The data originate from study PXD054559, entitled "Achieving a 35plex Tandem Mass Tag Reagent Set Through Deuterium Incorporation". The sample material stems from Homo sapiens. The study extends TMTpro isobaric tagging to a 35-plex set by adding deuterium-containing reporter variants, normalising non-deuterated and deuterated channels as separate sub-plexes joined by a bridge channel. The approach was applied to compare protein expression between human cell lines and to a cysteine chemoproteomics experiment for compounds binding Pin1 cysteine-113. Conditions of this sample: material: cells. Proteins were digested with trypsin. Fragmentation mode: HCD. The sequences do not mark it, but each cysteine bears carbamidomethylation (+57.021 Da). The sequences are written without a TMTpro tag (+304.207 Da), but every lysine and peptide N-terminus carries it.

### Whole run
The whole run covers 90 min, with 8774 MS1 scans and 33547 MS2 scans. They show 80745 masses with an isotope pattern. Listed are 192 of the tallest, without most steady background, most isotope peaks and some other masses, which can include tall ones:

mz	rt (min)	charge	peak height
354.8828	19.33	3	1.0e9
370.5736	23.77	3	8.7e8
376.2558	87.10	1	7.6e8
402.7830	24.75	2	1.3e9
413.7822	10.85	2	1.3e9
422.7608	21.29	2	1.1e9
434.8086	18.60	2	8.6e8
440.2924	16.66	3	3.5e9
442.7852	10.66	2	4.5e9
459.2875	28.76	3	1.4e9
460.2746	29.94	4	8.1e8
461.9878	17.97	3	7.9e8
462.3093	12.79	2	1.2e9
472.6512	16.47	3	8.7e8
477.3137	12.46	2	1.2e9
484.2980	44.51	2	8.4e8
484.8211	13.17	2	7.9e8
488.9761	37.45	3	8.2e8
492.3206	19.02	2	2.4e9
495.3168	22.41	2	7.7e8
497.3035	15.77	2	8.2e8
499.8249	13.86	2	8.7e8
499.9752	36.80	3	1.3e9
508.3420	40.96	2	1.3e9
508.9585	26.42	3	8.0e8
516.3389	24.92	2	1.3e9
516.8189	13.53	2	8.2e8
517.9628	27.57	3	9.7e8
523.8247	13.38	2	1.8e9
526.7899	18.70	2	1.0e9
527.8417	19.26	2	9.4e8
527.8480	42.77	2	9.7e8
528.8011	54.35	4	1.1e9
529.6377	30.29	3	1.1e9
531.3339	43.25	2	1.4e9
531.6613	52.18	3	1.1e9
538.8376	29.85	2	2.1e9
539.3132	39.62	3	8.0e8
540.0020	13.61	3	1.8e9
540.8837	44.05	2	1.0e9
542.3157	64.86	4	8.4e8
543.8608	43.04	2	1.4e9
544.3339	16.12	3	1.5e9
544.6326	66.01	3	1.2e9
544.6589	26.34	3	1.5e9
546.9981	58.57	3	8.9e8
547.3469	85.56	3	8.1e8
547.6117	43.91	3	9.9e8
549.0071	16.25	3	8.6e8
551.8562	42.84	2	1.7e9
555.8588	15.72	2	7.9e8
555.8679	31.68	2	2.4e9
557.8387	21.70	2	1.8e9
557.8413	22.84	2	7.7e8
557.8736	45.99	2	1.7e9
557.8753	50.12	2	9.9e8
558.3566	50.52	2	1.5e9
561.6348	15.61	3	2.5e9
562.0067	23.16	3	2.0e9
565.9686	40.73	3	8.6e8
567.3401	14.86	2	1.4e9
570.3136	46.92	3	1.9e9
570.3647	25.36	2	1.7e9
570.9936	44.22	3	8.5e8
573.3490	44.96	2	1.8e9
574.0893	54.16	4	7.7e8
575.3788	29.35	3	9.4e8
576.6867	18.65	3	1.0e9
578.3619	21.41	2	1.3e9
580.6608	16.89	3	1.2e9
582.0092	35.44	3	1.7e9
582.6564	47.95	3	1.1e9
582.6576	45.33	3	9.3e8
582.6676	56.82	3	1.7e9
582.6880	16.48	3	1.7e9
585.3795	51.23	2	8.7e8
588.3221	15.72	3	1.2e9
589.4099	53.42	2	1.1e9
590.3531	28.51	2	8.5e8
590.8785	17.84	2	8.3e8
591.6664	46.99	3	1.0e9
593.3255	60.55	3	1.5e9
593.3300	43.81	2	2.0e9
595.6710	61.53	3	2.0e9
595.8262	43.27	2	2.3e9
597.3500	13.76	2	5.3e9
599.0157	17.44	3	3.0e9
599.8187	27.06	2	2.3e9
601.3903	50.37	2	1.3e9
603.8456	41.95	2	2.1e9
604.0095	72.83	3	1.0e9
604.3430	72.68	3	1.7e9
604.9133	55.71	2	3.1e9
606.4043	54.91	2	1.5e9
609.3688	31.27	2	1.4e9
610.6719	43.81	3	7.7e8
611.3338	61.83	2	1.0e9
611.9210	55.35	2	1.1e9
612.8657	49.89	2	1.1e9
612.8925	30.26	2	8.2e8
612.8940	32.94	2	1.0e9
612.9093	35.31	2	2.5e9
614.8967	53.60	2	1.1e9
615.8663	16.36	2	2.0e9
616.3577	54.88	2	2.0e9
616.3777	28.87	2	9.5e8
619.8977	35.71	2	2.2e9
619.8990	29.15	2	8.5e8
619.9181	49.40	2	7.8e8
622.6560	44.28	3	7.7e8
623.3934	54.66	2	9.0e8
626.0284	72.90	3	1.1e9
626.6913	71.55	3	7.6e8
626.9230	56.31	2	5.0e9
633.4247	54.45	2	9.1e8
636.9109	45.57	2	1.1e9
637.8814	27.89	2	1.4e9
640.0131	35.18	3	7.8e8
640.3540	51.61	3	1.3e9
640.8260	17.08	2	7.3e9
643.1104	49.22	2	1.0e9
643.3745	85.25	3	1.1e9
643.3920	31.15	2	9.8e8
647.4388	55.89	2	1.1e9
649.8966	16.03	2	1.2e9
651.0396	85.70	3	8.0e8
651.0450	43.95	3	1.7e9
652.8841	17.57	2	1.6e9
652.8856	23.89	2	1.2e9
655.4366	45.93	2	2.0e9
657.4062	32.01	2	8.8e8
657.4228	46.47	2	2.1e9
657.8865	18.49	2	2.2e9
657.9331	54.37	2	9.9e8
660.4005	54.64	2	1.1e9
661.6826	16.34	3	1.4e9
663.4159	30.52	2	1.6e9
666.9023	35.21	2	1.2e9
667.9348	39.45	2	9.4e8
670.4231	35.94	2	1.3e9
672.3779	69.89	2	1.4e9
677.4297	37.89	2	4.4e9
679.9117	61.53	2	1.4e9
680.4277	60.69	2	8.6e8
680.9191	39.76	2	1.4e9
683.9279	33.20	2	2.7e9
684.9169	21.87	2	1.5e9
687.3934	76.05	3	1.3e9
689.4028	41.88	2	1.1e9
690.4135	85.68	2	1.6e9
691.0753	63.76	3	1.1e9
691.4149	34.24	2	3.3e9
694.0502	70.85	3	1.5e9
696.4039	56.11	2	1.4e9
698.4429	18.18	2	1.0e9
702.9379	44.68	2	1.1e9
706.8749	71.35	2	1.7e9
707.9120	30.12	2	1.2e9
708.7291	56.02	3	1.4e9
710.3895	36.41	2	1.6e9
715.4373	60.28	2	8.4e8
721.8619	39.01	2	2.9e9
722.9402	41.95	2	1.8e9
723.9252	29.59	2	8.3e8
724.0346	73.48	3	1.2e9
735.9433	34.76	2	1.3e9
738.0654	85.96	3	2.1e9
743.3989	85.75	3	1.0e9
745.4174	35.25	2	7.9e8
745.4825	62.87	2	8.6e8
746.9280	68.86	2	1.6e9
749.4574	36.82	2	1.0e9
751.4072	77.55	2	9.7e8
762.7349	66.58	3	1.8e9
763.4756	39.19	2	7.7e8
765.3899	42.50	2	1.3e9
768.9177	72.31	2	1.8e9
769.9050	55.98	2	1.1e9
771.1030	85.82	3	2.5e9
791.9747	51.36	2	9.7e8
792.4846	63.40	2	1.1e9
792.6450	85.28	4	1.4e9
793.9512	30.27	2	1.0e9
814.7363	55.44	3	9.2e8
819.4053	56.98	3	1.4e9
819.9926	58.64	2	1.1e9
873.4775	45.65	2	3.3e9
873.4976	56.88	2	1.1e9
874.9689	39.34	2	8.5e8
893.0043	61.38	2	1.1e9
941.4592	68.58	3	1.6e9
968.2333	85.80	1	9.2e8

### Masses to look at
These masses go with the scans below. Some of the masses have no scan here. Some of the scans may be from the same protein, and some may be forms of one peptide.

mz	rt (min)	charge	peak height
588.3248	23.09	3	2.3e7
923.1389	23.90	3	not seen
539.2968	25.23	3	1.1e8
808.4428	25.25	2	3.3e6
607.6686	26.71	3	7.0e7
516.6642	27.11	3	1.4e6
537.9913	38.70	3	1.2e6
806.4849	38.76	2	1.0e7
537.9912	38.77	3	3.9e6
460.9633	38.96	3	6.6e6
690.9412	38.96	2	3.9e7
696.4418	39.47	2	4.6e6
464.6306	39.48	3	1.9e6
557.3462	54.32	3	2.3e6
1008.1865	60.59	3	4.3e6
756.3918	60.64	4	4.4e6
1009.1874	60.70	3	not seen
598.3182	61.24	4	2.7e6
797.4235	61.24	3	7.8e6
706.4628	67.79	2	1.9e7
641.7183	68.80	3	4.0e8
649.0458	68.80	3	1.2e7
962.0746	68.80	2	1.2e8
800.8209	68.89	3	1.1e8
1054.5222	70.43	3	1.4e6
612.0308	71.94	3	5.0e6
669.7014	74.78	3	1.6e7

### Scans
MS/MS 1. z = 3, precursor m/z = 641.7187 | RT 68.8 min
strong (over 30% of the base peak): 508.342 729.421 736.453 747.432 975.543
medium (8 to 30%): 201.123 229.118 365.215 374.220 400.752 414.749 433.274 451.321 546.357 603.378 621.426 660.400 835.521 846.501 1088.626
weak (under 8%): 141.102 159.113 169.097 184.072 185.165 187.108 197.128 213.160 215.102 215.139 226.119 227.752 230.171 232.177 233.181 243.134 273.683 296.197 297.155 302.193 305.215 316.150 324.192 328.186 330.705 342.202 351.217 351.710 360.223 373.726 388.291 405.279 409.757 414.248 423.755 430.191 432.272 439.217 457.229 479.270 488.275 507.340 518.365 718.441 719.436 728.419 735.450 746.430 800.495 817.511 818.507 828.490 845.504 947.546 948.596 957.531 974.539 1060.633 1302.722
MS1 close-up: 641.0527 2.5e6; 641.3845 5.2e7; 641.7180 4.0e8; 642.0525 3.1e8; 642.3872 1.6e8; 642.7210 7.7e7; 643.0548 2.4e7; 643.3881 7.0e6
Assignments: 451.321 y(1) | 508.342 y(2) | 621.426 y(3) | 736.453 y(4) | 835.521 y(5) | 948.596 y(6) | 433.274 b(1) | 546.357 b(2) | 603.378 b(3) | 660.400 b(4) | 747.432 b(5) | 846.501 b(6) | 975.543 b(7) | 1088.626 b(8) | 1302.722 b(10) | 718.441 y(4)-H2O | 817.511 y(5)-H2O | 729.421 b(5)-H2O | 828.490 b(6)-H2O | 957.531 b(7)-H2O | 405.279 a(1) | 518.365 a(2) | 719.436 a(5) | 818.507 a(6) | 947.546 a(7) | 1060.633 a(8) | 159.113 int. SV-CO | 169.097 int. SV-H2O | 185.165 int. LV-CO | 187.108 int. SV | 201.123 int. VE-CO | 213.160 int. LV | 215.102 int. VD | 215.139 int. EL-CO | 229.118 int. VE | 243.134 int. EL | 316.150 int. SVE | 324.192 int. VEL-H2O | 328.186 int. LVD | 342.202 int. VEL | 457.229 int. ELVD | 305.215 whole tag
Interpretation: QLGGSVELVDIGK (99%)
From: Cytosolic non-specific dipeptidase (CNDP2, Q96KP4)

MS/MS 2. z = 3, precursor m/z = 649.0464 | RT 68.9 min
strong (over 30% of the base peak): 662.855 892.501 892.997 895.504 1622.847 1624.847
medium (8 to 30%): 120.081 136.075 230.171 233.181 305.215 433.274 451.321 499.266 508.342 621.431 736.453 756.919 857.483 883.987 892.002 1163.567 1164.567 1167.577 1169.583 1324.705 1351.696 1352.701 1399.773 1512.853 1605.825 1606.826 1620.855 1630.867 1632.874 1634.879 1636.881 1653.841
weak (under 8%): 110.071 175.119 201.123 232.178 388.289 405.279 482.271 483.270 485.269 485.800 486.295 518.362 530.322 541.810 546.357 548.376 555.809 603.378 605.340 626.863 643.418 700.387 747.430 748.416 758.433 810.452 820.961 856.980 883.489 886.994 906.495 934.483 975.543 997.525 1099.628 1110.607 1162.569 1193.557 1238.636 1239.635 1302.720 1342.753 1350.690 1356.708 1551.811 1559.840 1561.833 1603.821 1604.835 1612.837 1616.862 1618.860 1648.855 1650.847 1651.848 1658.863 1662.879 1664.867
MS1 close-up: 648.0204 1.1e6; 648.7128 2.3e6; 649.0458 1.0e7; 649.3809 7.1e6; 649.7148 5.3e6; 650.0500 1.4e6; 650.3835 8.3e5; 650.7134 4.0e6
Against scan 1, the neutral mass is about 21.98 Da heavier. Recurring here: that scan's b(1), b(2), b(3), b(5), y(1), y(2), y(3) and y(4). Shifted by that mass: that scan's b(7) to 997.525, b(8) to 1110.607, b(10) to 1324.705.
Assignments: 451.321 y(1) | 508.342 y(2) | 621.431 y(3) | 736.453 y(4) | 1099.628 y(7) | 1342.753 y(10) | 1399.773 y(11) | 700.387 y(11)++ | 1512.853 y(12) | 433.274 b(1) | 546.357 b(2) | 603.378 b(3) | 747.430 b(5) | 997.525 b(7) | 1110.607 b(8) | 1324.705 b(10) | 541.810 y(7)-NH3++ | 748.416 y(12)-NH3++ | 405.279 a(1) | 518.362 a(2) | 305.215 whole tag
Interpretation: QLGGSVELVDIGK plus a sodium ion in place of a proton (+21.982 Da), site not determined (90%)
From: Cytosolic non-specific dipeptidase (CNDP2, Q96KP4)

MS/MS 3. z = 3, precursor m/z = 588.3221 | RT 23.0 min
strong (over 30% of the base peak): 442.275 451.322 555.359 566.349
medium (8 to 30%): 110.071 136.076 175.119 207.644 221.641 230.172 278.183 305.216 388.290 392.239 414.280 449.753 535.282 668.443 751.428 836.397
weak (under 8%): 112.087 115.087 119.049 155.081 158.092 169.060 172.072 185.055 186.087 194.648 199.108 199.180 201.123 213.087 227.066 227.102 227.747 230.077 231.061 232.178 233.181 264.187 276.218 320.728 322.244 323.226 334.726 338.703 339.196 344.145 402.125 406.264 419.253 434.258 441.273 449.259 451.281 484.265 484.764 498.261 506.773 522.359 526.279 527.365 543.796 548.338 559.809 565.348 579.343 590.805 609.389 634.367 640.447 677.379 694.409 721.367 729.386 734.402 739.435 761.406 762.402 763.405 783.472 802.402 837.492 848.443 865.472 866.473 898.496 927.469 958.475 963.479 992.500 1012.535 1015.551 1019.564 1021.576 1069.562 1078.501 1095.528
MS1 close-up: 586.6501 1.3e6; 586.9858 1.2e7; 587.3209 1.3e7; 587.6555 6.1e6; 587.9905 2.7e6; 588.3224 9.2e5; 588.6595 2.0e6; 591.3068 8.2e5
Assignments: 451.322 y(1) | 566.349 y(2) | 694.409 y(3) | 751.428 y(4) | 865.472 y(5) | 1095.528 y(7) | 442.275 b(1) | 221.641 b(1)++ | 555.359 b(2) | 278.183 b(2)++ | 668.443 b(3) | 334.726 b(3)++ | 783.472 b(4) | 392.239 b(4)++ | 898.496 b(5) | 449.753 b(5)++ | 1012.535 b(6) | 506.773 b(6)++ | 1069.562 b(7) | 535.282 b(7)++ | 548.338 y(2)-H2O | 677.379 y(3)-NH3 | 338.703 y(3)-H2O++ | 339.196 y(3)-NH3++ | 734.402 y(4)-NH3 | 848.443 y(5)-NH3 | 963.479 y(6)-NH3 | 1078.501 y(7)-NH3 | 498.261 b(6)-NH3++ | 526.279 b(7)-H2O++ | 590.805 b(8)-NH3++ | 414.280 a(1) | 527.365 a(2) | 640.447 a(3) | 158.092 int. GQ-CO | 172.072 int. NG | 186.087 int. GQ | 230.077 int. DN | 231.061 int. DD | 344.145 int. LDD | 402.125 int. DDNG | 110.071 Imm-H | 305.216 whole tag | 866.473 y(5) iso1
Interpretation: HLLDDNGQDK (99%)
From: Calpastatin (CAST, P20810)

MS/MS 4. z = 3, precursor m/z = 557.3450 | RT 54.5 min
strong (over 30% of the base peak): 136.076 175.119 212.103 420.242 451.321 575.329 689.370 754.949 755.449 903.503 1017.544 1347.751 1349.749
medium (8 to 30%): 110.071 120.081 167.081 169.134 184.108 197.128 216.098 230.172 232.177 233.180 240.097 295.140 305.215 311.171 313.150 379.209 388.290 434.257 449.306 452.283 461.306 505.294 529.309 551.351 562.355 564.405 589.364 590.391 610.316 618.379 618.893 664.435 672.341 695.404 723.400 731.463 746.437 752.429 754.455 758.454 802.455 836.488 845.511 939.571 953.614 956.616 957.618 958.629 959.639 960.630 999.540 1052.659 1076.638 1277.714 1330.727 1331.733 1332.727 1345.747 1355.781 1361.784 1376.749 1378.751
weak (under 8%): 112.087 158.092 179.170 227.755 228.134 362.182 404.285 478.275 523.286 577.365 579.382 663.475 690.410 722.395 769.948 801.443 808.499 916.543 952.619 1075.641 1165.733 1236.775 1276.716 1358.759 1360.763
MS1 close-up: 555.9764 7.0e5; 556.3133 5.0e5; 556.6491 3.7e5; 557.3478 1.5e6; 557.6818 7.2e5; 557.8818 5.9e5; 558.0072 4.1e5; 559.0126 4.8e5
Assignments: 175.119 y(1) | 939.571 y(5) | 1052.659 y(6) | 1165.733 y(7) | 1236.775 y(8) | 618.893 y(8)++ | 434.257 b(1) | 505.294 b(2) | 618.379 b(3) | 731.463 b(4) | 845.511 b(5) | 916.543 b(6) | 158.092 y(1)-NH3 | 808.499 y(4)-NH3 | 112.087 Imm-R-NH3 | 120.081 Imm-F | 305.215 whole tag
Interpretation: EALINAFKR (90%)
From: [Pyruvate dehydrogenase [acetyl-transferring]]-phosphatase 1, mitochondrial (PDP1, Q9P0J1)

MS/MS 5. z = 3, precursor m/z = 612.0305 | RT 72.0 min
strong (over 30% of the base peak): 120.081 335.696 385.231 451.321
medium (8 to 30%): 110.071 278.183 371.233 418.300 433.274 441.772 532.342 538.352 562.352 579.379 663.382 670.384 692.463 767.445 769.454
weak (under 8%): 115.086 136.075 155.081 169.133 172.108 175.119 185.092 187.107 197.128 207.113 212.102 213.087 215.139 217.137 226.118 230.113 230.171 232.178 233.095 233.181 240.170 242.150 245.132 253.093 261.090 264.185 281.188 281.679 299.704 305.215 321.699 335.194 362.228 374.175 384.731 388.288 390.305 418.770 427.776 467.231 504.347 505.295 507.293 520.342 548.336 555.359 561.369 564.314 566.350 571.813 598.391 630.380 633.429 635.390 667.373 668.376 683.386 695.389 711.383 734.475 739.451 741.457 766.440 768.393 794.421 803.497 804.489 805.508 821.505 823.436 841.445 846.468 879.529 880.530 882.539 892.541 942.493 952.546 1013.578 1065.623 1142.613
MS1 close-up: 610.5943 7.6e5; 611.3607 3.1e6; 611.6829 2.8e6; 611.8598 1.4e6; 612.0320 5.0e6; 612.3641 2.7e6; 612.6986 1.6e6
Assignments: 451.321 y(1) | 579.379 y(2) | 692.463 y(3) | 821.505 y(4) | 952.546 y(5) | 1065.623 y(6) | 418.300 b(1) | 555.359 b(2) | 278.183 b(2)++ | 670.384 b(3) | 335.696 b(3)++ | 769.454 b(4) | 385.231 b(4)++ | 882.539 b(5) | 441.772 b(5)++ | 1013.578 b(6) | 507.293 b(6)++ | 1142.613 b(7) | 571.813 b(7)++ | 561.369 y(2)-H2O | 562.352 y(2)-NH3 | 281.679 y(2)-NH3++ | 803.497 y(4)-H2O | 683.386 b(9)-H2O++ | 390.305 a(1) | 741.457 a(4) | 217.137 int. LM-CO | 233.095 int. ME-CO | 242.150 int. LQ | 245.132 int. LM | 253.093 int. HD | 261.090 int. ME | 374.175 int. LME | 110.071 Imm-H | 305.215 whole tag
Interpretation: LHDVLMELQK (99%)
From: Utrophin (UTRN, P46939)

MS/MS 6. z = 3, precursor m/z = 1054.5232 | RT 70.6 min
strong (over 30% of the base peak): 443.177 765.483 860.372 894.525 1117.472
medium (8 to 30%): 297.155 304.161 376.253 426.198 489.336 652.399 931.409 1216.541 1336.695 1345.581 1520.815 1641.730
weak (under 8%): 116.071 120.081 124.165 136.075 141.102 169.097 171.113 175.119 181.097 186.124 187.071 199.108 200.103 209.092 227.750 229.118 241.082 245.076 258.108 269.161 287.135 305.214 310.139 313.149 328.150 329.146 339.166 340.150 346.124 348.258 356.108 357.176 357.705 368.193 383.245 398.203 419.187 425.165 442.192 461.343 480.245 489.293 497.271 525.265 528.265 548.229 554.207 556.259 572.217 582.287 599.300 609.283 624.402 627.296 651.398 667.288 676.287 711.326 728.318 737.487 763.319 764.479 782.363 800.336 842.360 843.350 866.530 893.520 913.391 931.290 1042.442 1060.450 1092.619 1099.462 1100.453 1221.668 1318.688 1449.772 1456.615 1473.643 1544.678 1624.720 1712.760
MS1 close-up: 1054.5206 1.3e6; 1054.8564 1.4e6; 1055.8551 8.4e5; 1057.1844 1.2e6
Assignments: 175.119 y(1) | 304.161 y(2) | 419.187 y(3) | 548.229 y(4) | 676.287 y(5) | 763.319 y(6) | 860.372 y(7) | 931.409 y(8) | 1060.450 y(9) | 1117.472 y(10) | 1216.541 y(11) | 1345.581 y(12) | 1473.643 y(13) | 1544.678 y(14) | 1641.730 y(15) | 1712.760 y(16) | 376.253 b(1) | 489.336 b(2) | 652.399 b(3) | 765.483 b(4) | 894.525 b(5) | 1092.619 b(7) | 1221.668 b(8) | 1336.695 b(9) | 1449.772 b(10) | 1520.815 b(11) | 287.135 y(2)-NH3 | 842.360 y(7)-H2O | 843.350 y(7)-NH3 | 913.391 y(8)-H2O | 1042.442 y(9)-H2O | 1099.462 y(10)-H2O | 1100.453 y(10)-NH3 | 1456.615 y(13)-NH3 | 728.318 y(13)-H2O++ | 1624.720 y(15)-NH3 | 1318.688 b(9)-H2O | 348.258 a(1) | 461.343 a(2) | 624.402 a(3) | 737.487 a(4) | 866.530 a(5) | 141.102 int. AP-CO | 169.097 int. AP | 171.113 int. PT-CO | 181.097 int. PT-H2O | 187.071 int. GE | 199.108 int. PT | 200.103 int. AQ | 229.118 int. DL | 245.076 int. ED | 258.108 int. QE | 297.155 int. PAQ | 310.139 int. EPT-H2O | 313.149 int. PSQ | 328.150 int. EPT | 329.146 int. AQE | 339.166 int. QEV-H2O | 346.124 int. TED | 357.176 int. QEV | 368.193 int. APAQ | 426.198 int. PAQE | 442.192 int. PSQE | 443.177 int. PTED | 525.265 int. PAQEV | 556.259 int. PTEDL | 582.287 int. PAQEVG | 627.296 int. PTEDLA | 136.075 Imm-Y | 305.214 whole tag
Interpretation: ALYLEPTEDLAPAQEVGEAPSQEDER (99%)
From: Myotubularin-related protein 5 (SBF1, O95248)

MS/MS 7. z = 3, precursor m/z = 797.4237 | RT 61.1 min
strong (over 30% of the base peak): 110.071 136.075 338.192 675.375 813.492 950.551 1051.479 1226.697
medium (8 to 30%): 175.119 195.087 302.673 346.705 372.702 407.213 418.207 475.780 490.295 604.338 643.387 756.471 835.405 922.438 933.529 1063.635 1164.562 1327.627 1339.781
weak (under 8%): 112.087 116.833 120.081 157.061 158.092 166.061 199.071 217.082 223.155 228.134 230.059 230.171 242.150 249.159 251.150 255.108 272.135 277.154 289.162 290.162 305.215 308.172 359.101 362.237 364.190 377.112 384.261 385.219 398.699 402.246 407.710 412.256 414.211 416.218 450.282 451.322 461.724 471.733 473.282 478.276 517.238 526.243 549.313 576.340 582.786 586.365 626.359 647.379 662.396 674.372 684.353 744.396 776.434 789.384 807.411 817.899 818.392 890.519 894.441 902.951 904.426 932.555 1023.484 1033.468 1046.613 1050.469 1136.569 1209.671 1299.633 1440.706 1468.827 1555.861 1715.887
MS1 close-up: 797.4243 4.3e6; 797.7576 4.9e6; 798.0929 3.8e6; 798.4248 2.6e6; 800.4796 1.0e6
Assignments: 175.119 y(1) | 289.162 y(2) | 402.246 y(3) | 473.282 y(4) | 586.365 y(5) | 643.387 y(6) | 756.471 y(7) | 813.492 y(8) | 950.551 y(9) | 475.780 y(9)++ | 1063.635 y(10) | 1226.697 y(11) | 1339.781 y(12) | 1468.827 y(13) | 1555.861 y(14) | 1715.887 y(15) | 362.237 b(1) | 490.295 b(2) | 604.338 b(3) | 675.375 b(4) | 835.405 b(5) | 922.438 b(6) | 1051.479 b(7) | 1164.562 b(8) | 1327.627 b(9) | 1440.706 b(10) | 789.384 b(11)++ | 817.899 b(12)++ | 902.951 b(14)++ | 158.092 y(1)-NH3 | 272.135 y(2)-NH3 | 385.219 y(3)-NH3 | 626.359 y(6)-NH3 | 933.529 y(9)-NH3 | 1046.613 y(10)-NH3 | 1209.671 y(11)-NH3 | 904.426 b(6)-H2O | 1033.468 b(7)-H2O | 894.441 b(14)-NH3++ | 576.340 a(3) | 647.379 a(4) | 807.411 a(5) | 1023.484 a(7) | 1136.569 a(8) | 1299.633 a(9) | 195.087 int. HG | 199.071 int. SE-H2O | 217.082 int. SE | 223.155 int. IH-CO | 228.134 int. IN | 242.150 int. GLA | 249.159 int. IY-CO | 251.150 int. IH | 277.154 int. IY | 308.172 int. IHG | 359.101 int. CSE-H2O | 377.112 int. CSE | 412.256 int. LAIN | 414.211 int. YIH | 110.071 Imm-H | 112.087 Imm-R-NH3 | 136.075 Imm-Y | 305.215 whole tag
Interpretation: GQNACSEIYIHGLGLAINR (99%)
From: Ribonuclease P protein subunit p20 (POP7, O75817)

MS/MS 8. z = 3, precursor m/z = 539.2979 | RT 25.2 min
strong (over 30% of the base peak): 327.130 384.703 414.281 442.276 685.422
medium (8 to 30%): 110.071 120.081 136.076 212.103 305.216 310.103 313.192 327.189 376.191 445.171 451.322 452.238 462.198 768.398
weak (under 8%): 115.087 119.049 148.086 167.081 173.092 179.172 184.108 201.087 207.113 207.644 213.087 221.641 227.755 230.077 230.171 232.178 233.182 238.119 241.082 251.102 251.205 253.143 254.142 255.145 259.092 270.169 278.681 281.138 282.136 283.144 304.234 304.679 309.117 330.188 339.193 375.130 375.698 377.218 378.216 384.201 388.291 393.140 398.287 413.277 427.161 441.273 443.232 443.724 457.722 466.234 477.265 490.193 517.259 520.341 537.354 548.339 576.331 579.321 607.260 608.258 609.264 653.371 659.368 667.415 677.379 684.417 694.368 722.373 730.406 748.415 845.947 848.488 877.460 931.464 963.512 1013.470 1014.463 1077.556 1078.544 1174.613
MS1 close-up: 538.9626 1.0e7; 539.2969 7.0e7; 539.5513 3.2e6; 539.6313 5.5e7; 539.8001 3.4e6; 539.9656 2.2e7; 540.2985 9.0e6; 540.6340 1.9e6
Assignments: 451.322 y(1) | 685.422 y(3) | 848.488 y(4) | 963.512 y(5) | 1077.556 y(6) | 1174.613 y(7) | 442.276 b(1) | 221.641 b(1)++ | 270.169 b(2)++ | 653.371 b(3) | 327.189 b(3)++ | 768.398 b(4) | 384.703 b(4)++ | 931.464 b(5) | 466.234 b(5)++ | 520.341 y(2)-H2O | 667.415 y(3)-H2O | 375.698 b(4)-H2O++ | 376.191 b(4)-NH3++ | 457.722 b(5)-NH3++ | 414.281 a(1) | 184.108 int. PN-CO | 212.103 int. PN | 230.077 int. ND | 327.130 int. PND | 393.140 int. NDY | 490.193 int. PNDY | 110.071 Imm-H | 120.081 Imm-F | 136.076 Imm-Y | 305.216 whole tag
Interpretation: HPNDYFSK (99%)
From: [Pyruvate dehydrogenase [acetyl-transferring]]-phosphatase 1, mitochondrial (PDP1, Q9P0J1)

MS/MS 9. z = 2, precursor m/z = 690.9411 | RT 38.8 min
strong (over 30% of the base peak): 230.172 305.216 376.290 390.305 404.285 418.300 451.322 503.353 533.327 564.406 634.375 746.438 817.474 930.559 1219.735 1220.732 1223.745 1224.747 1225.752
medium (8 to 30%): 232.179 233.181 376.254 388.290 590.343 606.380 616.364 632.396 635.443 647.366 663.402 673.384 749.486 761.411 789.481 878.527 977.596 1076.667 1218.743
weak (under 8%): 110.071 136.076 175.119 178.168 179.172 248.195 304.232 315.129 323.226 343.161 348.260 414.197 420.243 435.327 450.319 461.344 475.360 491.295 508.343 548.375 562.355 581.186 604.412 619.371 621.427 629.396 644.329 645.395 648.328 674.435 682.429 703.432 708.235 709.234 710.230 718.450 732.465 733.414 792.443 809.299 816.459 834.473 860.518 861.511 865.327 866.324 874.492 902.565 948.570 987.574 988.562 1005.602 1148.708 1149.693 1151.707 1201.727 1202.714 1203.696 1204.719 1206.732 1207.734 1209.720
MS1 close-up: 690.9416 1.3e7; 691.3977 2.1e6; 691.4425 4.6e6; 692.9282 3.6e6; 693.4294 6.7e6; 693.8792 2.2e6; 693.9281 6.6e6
Assignments: 451.322 y(1) | 564.406 y(2) | 635.443 y(3) | 749.486 y(4) | 878.527 y(5) | 977.596 y(6) | 404.285 b(1) | 503.353 b(2) | 632.396 b(3) | 746.438 b(4) | 817.474 b(5) | 930.559 b(6) | 732.465 y(4)-NH3 | 860.518 y(5)-H2O | 376.290 a(1) | 475.360 a(2) | 789.481 a(5) | 902.565 a(6) | 682.429 parent-NH3++ | 315.129 int. ENA | 343.161 int. VEN | 414.197 int. VENA | 305.216 whole tag
Interpretation: VVENALK (99%)
From: Importin-11 (IPO11, Q9UI26)

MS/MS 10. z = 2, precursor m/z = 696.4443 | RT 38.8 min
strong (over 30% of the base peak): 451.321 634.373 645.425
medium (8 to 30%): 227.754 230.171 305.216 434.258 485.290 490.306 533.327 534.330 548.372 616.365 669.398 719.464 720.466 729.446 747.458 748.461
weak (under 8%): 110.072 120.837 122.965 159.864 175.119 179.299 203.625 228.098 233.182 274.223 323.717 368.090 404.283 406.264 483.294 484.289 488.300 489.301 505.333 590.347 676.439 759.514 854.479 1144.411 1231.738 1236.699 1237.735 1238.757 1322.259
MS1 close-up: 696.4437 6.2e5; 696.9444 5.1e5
Assignments: 451.321 y(1) | 548.372 y(2) | 645.425 y(3) | 434.258 b(1) | 533.327 b(2) | 634.373 b(3) | 747.458 b(4) | 616.365 b(3)-H2O | 729.446 b(4)-H2O | 406.264 a(1) | 505.333 a(2) | 719.464 a(4) | 305.216 whole tag
Interpretation: EVTIPPK (98%)
From: Calpastatin (CAST, P20810)

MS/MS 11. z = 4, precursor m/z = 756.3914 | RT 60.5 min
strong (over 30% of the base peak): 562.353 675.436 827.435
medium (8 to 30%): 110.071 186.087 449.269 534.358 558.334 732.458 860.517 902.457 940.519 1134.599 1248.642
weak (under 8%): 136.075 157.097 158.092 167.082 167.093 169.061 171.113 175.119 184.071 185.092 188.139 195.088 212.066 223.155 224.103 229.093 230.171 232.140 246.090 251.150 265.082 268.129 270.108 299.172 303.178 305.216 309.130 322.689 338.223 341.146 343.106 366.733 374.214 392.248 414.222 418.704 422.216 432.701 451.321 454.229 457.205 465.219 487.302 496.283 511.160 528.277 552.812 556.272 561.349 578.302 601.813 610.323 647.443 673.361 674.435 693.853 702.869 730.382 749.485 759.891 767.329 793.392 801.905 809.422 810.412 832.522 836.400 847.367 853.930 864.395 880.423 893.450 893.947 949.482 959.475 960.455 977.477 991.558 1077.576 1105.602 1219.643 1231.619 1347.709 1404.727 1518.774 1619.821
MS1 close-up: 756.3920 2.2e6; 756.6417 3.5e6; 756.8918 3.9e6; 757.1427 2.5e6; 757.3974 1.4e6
Assignments: 175.119 y(1) | 232.140 y(2) | 303.178 y(3) | 374.214 y(4) | 487.302 y(5) | 558.334 y(6) | 673.361 y(7) | 730.382 y(8) | 827.435 y(9) | 414.222 y(9)++ | 940.519 y(10) | 1077.576 y(11) | 1134.599 y(12) | 1248.642 y(13) | 1347.709 y(14) | 1404.727 y(15) | 702.869 y(15)++ | 1518.774 y(16) | 759.891 y(16)++ | 1619.821 y(17) | 810.412 y(17)++ | 853.930 y(18)++ | 902.457 y(19)++ | 959.475 y(20)++ | 392.248 b(1) | 449.269 b(2) | 562.353 b(3) | 675.436 b(4) | 732.458 b(5) | 860.517 b(6) | 991.558 b(7) | 1105.602 b(8) | 1219.643 b(9) | 158.092 y(1)-NH3 | 809.422 y(9)-H2O | 1231.619 y(13)-NH3 | 801.905 y(17)-NH3++ | 893.450 y(19)-H2O++ | 893.947 y(19)-NH3++ | 534.358 a(3) | 647.443 a(4) | 832.522 a(6) | 157.097 int. GV | 167.082 int. PS-H2O | 167.093 int. GH-CO | 171.113 int. GL | 185.092 int. PS | 186.087 int. GQ | 195.088 int. GH | 223.155 int. HL-CO | 229.093 int. NN | 246.090 int. MN | 251.150 int. HL | 270.108 int. PGD | 299.172 int. LGQ | 309.130 int. NGH | 341.146 int. PGDA | 422.216 int. NGHL | 454.229 int. PGDAL | 457.205 int. PSTNG | 556.272 int. PSTNGV | 110.071 Imm-H | 305.216 whole tag
Interpretation: SGLLGQMNNPSTNGVNGHLPGDALAAGR (99%)
From: Mediator of RNA polymerase II transcription subunit 4 (MED4, Q9NPJ6)

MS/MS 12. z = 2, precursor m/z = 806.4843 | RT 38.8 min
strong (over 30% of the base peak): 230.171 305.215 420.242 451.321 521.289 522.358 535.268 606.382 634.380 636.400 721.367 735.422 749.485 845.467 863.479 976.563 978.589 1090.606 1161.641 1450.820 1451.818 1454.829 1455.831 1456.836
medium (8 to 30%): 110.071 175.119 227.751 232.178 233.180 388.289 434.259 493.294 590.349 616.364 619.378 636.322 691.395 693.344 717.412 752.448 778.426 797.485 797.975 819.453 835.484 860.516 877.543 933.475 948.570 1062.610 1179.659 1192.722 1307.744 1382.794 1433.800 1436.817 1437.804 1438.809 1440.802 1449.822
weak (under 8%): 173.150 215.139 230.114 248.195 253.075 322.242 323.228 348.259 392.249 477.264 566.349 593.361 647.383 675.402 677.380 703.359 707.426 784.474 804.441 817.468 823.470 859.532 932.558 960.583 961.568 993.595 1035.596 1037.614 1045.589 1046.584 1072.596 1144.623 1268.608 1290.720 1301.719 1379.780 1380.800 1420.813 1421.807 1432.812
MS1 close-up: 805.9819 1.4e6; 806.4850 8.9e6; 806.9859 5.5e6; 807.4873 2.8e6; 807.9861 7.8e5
Assignments: 451.321 y(1) | 522.358 y(2) | 636.400 y(3) | 749.485 y(4) | 877.543 y(5) | 978.589 y(6) | 1192.722 y(8) | 420.242 b(1) | 521.289 b(2) | 634.380 b(3) | 735.422 b(4) | 863.479 b(5) | 976.563 b(6) | 1090.606 b(7) | 1161.641 b(8) | 619.378 y(3)-NH3 | 860.516 y(5)-NH3 | 960.583 y(6)-H2O | 961.568 y(6)-NH3 | 616.364 b(3)-H2O | 717.412 b(4)-H2O | 845.467 b(5)-H2O | 1072.596 b(7)-H2O | 1144.623 b(8)-NH3 | 392.249 a(1) | 493.294 a(2) | 606.382 a(3) | 707.426 a(4) | 835.484 a(5) | 948.570 a(6) | 1062.610 a(7) | 797.975 parent-NH3++ | 215.139 int. TL | 230.114 int. TQ | 305.215 whole tag
Interpretation: DTLTQLNAK (99%)
From: Utrophin (UTRN, P46939)

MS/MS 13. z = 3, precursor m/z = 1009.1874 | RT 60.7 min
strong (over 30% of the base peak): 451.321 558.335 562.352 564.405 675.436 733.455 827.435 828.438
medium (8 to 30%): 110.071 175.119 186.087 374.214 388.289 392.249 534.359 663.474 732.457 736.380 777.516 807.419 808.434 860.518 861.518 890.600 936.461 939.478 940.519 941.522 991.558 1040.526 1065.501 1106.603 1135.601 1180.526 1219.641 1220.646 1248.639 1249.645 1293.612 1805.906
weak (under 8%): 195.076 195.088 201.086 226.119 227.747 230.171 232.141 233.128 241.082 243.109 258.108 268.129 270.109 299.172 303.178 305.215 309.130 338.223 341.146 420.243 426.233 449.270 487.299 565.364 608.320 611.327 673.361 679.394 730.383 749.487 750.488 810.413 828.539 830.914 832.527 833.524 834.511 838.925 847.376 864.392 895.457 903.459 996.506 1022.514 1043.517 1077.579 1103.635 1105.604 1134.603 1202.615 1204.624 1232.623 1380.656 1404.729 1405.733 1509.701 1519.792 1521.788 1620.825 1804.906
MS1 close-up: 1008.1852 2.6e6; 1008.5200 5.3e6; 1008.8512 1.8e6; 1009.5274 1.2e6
Assignments: 175.119 y(1) | 232.141 y(2) | 303.178 y(3) | 374.214 y(4) | 487.299 y(5) | 558.335 y(6) | 673.361 y(7) | 730.383 y(8) | 827.435 y(9) | 940.519 y(10) | 1077.579 y(11) | 1134.603 y(12) | 1248.639 y(13) | 1404.729 y(15) | 1620.825 y(17) | 1804.906 y(19) | 392.249 b(1) | 449.270 b(2) | 562.352 b(3) | 675.436 b(4) | 732.457 b(5) | 860.518 b(6) | 991.558 b(7) | 1105.604 b(8) | 1219.641 b(9) | 810.413 y(9)-NH3 | 1202.615 b(9)-NH3 | 534.359 a(3) | 270.109 int. PGD | 299.172 int. LGQ | 309.130 int. NGH | 341.146 int. PGDA | 110.071 Imm-H | 305.215 whole tag | 733.455 b(5) iso1 | 828.438 y(9) iso1 | 861.518 b(6) iso1 | 941.522 y(10) iso1 | 1106.603 b(8) iso1 | 1135.601 y(12) iso1 | 1220.646 b(9) iso1 | 1249.645 y(13) iso1 | 1405.733 y(15) iso1 | 1805.906 y(19) iso1
Interpretation: SGLLGQMNNPSTN[Deamidated]GVNGHLPGDALAAGR picked at isotope +2 (55%); else SGLLGQMNNPSTNGVN[Deamidated]GHLPGDALAAGR picked at isotope +2 (25%); else SGLLGQMNNPSTNGVNGHLPGDALAAGR picked at isotope +3 (5%)
The extra dalton could be deamidation or an isotope peak.
From: Mediator of RNA polymerase II transcription subunit 4 (MED4, Q9NPJ6)

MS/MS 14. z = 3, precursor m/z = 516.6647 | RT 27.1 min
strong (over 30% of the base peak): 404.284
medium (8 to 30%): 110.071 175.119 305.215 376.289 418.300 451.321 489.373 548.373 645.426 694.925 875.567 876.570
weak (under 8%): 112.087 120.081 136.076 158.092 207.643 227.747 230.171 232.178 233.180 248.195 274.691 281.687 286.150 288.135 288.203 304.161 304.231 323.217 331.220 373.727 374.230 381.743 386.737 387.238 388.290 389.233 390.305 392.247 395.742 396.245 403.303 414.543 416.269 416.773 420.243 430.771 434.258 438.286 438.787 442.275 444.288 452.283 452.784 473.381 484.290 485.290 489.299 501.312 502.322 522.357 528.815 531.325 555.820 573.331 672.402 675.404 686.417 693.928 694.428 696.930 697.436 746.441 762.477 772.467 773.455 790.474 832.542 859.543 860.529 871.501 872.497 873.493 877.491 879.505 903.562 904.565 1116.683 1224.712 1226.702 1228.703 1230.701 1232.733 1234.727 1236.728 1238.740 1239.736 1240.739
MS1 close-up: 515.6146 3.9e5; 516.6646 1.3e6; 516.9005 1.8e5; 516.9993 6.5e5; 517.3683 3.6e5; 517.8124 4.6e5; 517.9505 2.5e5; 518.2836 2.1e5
Against scan 10, the neutral mass is about 156.10 Da heavier. Recurring here: that scan's y(1), y(2) and y(3). Shifted by that mass: that scan's b(3) to 790.474 (b(4) here), b(4) to 903.562 (b(5) here).
Assignments: 451.321 y(1) | 548.373 y(2) | 274.691 y(2)++ | 645.426 y(3) | 323.217 y(3)++ | 790.474 b(4) | 395.742 b(4)++ | 903.562 b(5) | 452.283 b(5)++ | 573.331 b(2)-NH3 | 672.402 b(3)-NH3 | 772.467 b(4)-H2O | 773.455 b(4)-NH3 | 386.737 b(4)-H2O++ | 762.477 a(4) | 875.567 a(5) | 112.087 Imm-R-NH3 | 305.215 whole tag | 452.784 b(5)++ iso1 | 876.570 a(5) iso1
Interpretation: REVTIPPK (90%)
From: Calpastatin (CAST, P20810)

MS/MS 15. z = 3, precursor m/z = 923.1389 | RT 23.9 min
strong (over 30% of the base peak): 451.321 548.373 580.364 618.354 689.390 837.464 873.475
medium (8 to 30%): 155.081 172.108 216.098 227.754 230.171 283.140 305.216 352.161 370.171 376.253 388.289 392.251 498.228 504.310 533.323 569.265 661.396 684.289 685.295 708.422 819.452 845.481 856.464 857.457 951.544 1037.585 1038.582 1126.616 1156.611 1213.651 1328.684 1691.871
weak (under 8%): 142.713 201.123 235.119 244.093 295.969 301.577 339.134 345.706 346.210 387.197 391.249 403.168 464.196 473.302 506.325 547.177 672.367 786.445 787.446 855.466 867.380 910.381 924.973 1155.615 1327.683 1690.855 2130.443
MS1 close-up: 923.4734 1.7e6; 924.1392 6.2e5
Assignments: 451.321 y(1) | 580.364 y(2) | 708.422 y(3) | 837.464 y(4) | 1037.585 y(6) | 376.253 b(1) | 504.310 b(2) | 618.354 b(3) | 689.390 b(4) | 786.445 b(5) | 873.475 b(6) | 1155.615 b(9) | 345.706 y(3)-H2O++ | 819.452 y(4)-H2O | 672.367 b(4)-NH3 | 855.466 b(6)-H2O | 661.396 a(4) | 845.481 a(6) | 155.081 int. PG | 201.123 int. SL | 216.098 int. QS | 283.140 int. NAP | 370.171 int. NAPS | 498.228 int. PGQSQ | 569.265 int. PGQSQA | 305.216 whole tag | 1038.582 y(6) iso1
Interpretation: AQNAPSPGQSQADSSSLEQEK (99%)
From: Myotubularin-related protein 5 (SBF1, O95248)

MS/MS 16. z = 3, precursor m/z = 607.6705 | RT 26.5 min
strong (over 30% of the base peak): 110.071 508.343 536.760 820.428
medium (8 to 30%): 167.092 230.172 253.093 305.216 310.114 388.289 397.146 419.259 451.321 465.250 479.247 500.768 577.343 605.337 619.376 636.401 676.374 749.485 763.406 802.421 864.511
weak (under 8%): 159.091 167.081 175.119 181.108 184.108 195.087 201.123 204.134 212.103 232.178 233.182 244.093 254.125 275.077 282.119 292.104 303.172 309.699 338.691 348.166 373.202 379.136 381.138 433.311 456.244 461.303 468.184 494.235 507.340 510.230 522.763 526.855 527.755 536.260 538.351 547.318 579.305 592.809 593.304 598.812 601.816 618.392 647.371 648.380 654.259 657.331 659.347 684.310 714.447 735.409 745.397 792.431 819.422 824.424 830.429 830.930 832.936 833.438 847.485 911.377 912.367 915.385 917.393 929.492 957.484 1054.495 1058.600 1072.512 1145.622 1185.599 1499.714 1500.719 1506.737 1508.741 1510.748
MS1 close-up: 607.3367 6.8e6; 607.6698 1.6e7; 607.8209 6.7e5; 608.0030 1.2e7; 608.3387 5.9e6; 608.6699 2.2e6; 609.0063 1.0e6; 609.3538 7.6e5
Assignments: 451.321 y(1) | 508.343 y(2) | 636.401 y(3) | 749.485 y(4) | 864.511 y(5) | 1058.600 y(7) | 1145.622 y(8) | 419.259 b(1) | 605.337 b(2) | 676.374 b(3) | 763.406 b(4) | 820.428 b(5) | 957.484 b(6) | 479.247 b(6)++ | 1072.512 b(7) | 536.760 b(7)++ | 1185.599 b(8) | 593.304 b(8)++ | 657.331 b(9)++ | 433.311 y(1)-H2O | 618.392 y(3)-H2O | 619.376 y(3)-NH3 | 847.485 y(5)-NH3 | 659.347 b(3)-NH3 | 745.397 b(4)-H2O | 802.421 b(5)-H2O | 1054.495 b(7)-H2O | 527.755 b(7)-H2O++ | 577.343 a(2) | 648.380 a(3) | 735.409 a(4) | 792.431 a(5) | 929.492 a(6) | 167.092 int. GH-CO | 195.087 int. GH | 253.093 int. HD | 282.119 int. SGH | 310.114 int. GHD | 397.146 int. SGHD | 494.235 int. HDLQ | 110.071 Imm-H | 159.091 Imm-W | 305.216 whole tag
Interpretation: NWASGHDLQGK (99%)
From: NADH dehydrogenase [ubiquinone] 1 alpha subcomplex subunit 7 (NDUFA7, O95182)

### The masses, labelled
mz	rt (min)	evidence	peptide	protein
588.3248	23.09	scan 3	HLLDDNGQDK	CAST
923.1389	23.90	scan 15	AQNAPSPGQSQADSSSLEQEK	SBF1
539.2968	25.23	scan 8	HPNDYFSK	PDP1
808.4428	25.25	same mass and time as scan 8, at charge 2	HPNDYFSK	PDP1
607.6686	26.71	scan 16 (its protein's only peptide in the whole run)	NWASGHDLQGK	NDUFA7 (rests on one peptide)
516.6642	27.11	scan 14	REVTIPPK	CAST
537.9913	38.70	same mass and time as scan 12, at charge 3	DTLTQLNAK	UTRN
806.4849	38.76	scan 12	DTLTQLNAK	UTRN
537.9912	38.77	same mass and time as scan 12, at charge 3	DTLTQLNAK	UTRN
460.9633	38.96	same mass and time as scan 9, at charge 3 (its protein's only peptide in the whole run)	VVENALK	IPO11 (rests on one peptide)
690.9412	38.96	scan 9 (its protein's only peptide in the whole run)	VVENALK	IPO11 (rests on one peptide)
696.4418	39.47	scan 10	EVTIPPK	CAST
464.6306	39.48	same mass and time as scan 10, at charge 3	EVTIPPK	CAST
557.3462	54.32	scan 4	EALINAFKR	PDP1
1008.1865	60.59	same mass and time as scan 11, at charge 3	SGLLGQMNNPSTNGVNGHLPGDALAAGR	MED4
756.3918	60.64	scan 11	SGLLGQMNNPSTNGVNGHLPGDALAAGR	MED4
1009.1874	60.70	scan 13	SGLLGQMNNPSTN[Deamidated]GVNGHLPGDALAAGR picked at isotope +2 (uncertain)	MED4
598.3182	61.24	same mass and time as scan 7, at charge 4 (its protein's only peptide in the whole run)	GQNACSEIYIHGLGLAINR	POP7 (rests on one peptide)
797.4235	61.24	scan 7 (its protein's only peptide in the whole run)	GQNACSEIYIHGLGLAINR	POP7 (rests on one peptide)
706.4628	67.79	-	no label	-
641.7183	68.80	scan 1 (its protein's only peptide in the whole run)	QLGGSVELVDIGK	CNDP2 (rests on one peptide)
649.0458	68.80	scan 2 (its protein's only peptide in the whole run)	QLGGSVELVDIGK with a sodium ion in place of a proton (+21.982 Da) (unlocalised)	CNDP2 (rests on one peptide)
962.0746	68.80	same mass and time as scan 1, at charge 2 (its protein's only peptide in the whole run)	QLGGSVELVDIGK	CNDP2 (rests on one peptide)
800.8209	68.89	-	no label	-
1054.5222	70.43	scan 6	ALYLEPTEDLAPAQEVGEAPSQEDER	SBF1
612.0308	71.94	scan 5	LHDVLMELQK	UTRN
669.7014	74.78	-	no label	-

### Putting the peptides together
- Scans 3, 10 and 14: 3 peptides of Calpastatin (CAST, P20810). These scans cover residues 197-204 and 620-629 of its 708 residues.
- Scans 4 and 8: 2 peptides of [Pyruvate dehydrogenase [acetyl-transferring]]-phosphatase 1, mitochondrial (PDP1, Q9P0J1). These scans cover residues 195-202 and 234-242 of its 537 residues.
- Scans 5 and 12: 2 peptides of Utrophin (UTRN, P46939). These scans cover residues 415-424 and 1948-1956 of its 3433 residues.
- Scans 6 and 15: 2 peptides of Myotubularin-related protein 5 (SBF1, O95248). These scans cover residues 697-722 and 1224-1244 of its 1868 residues.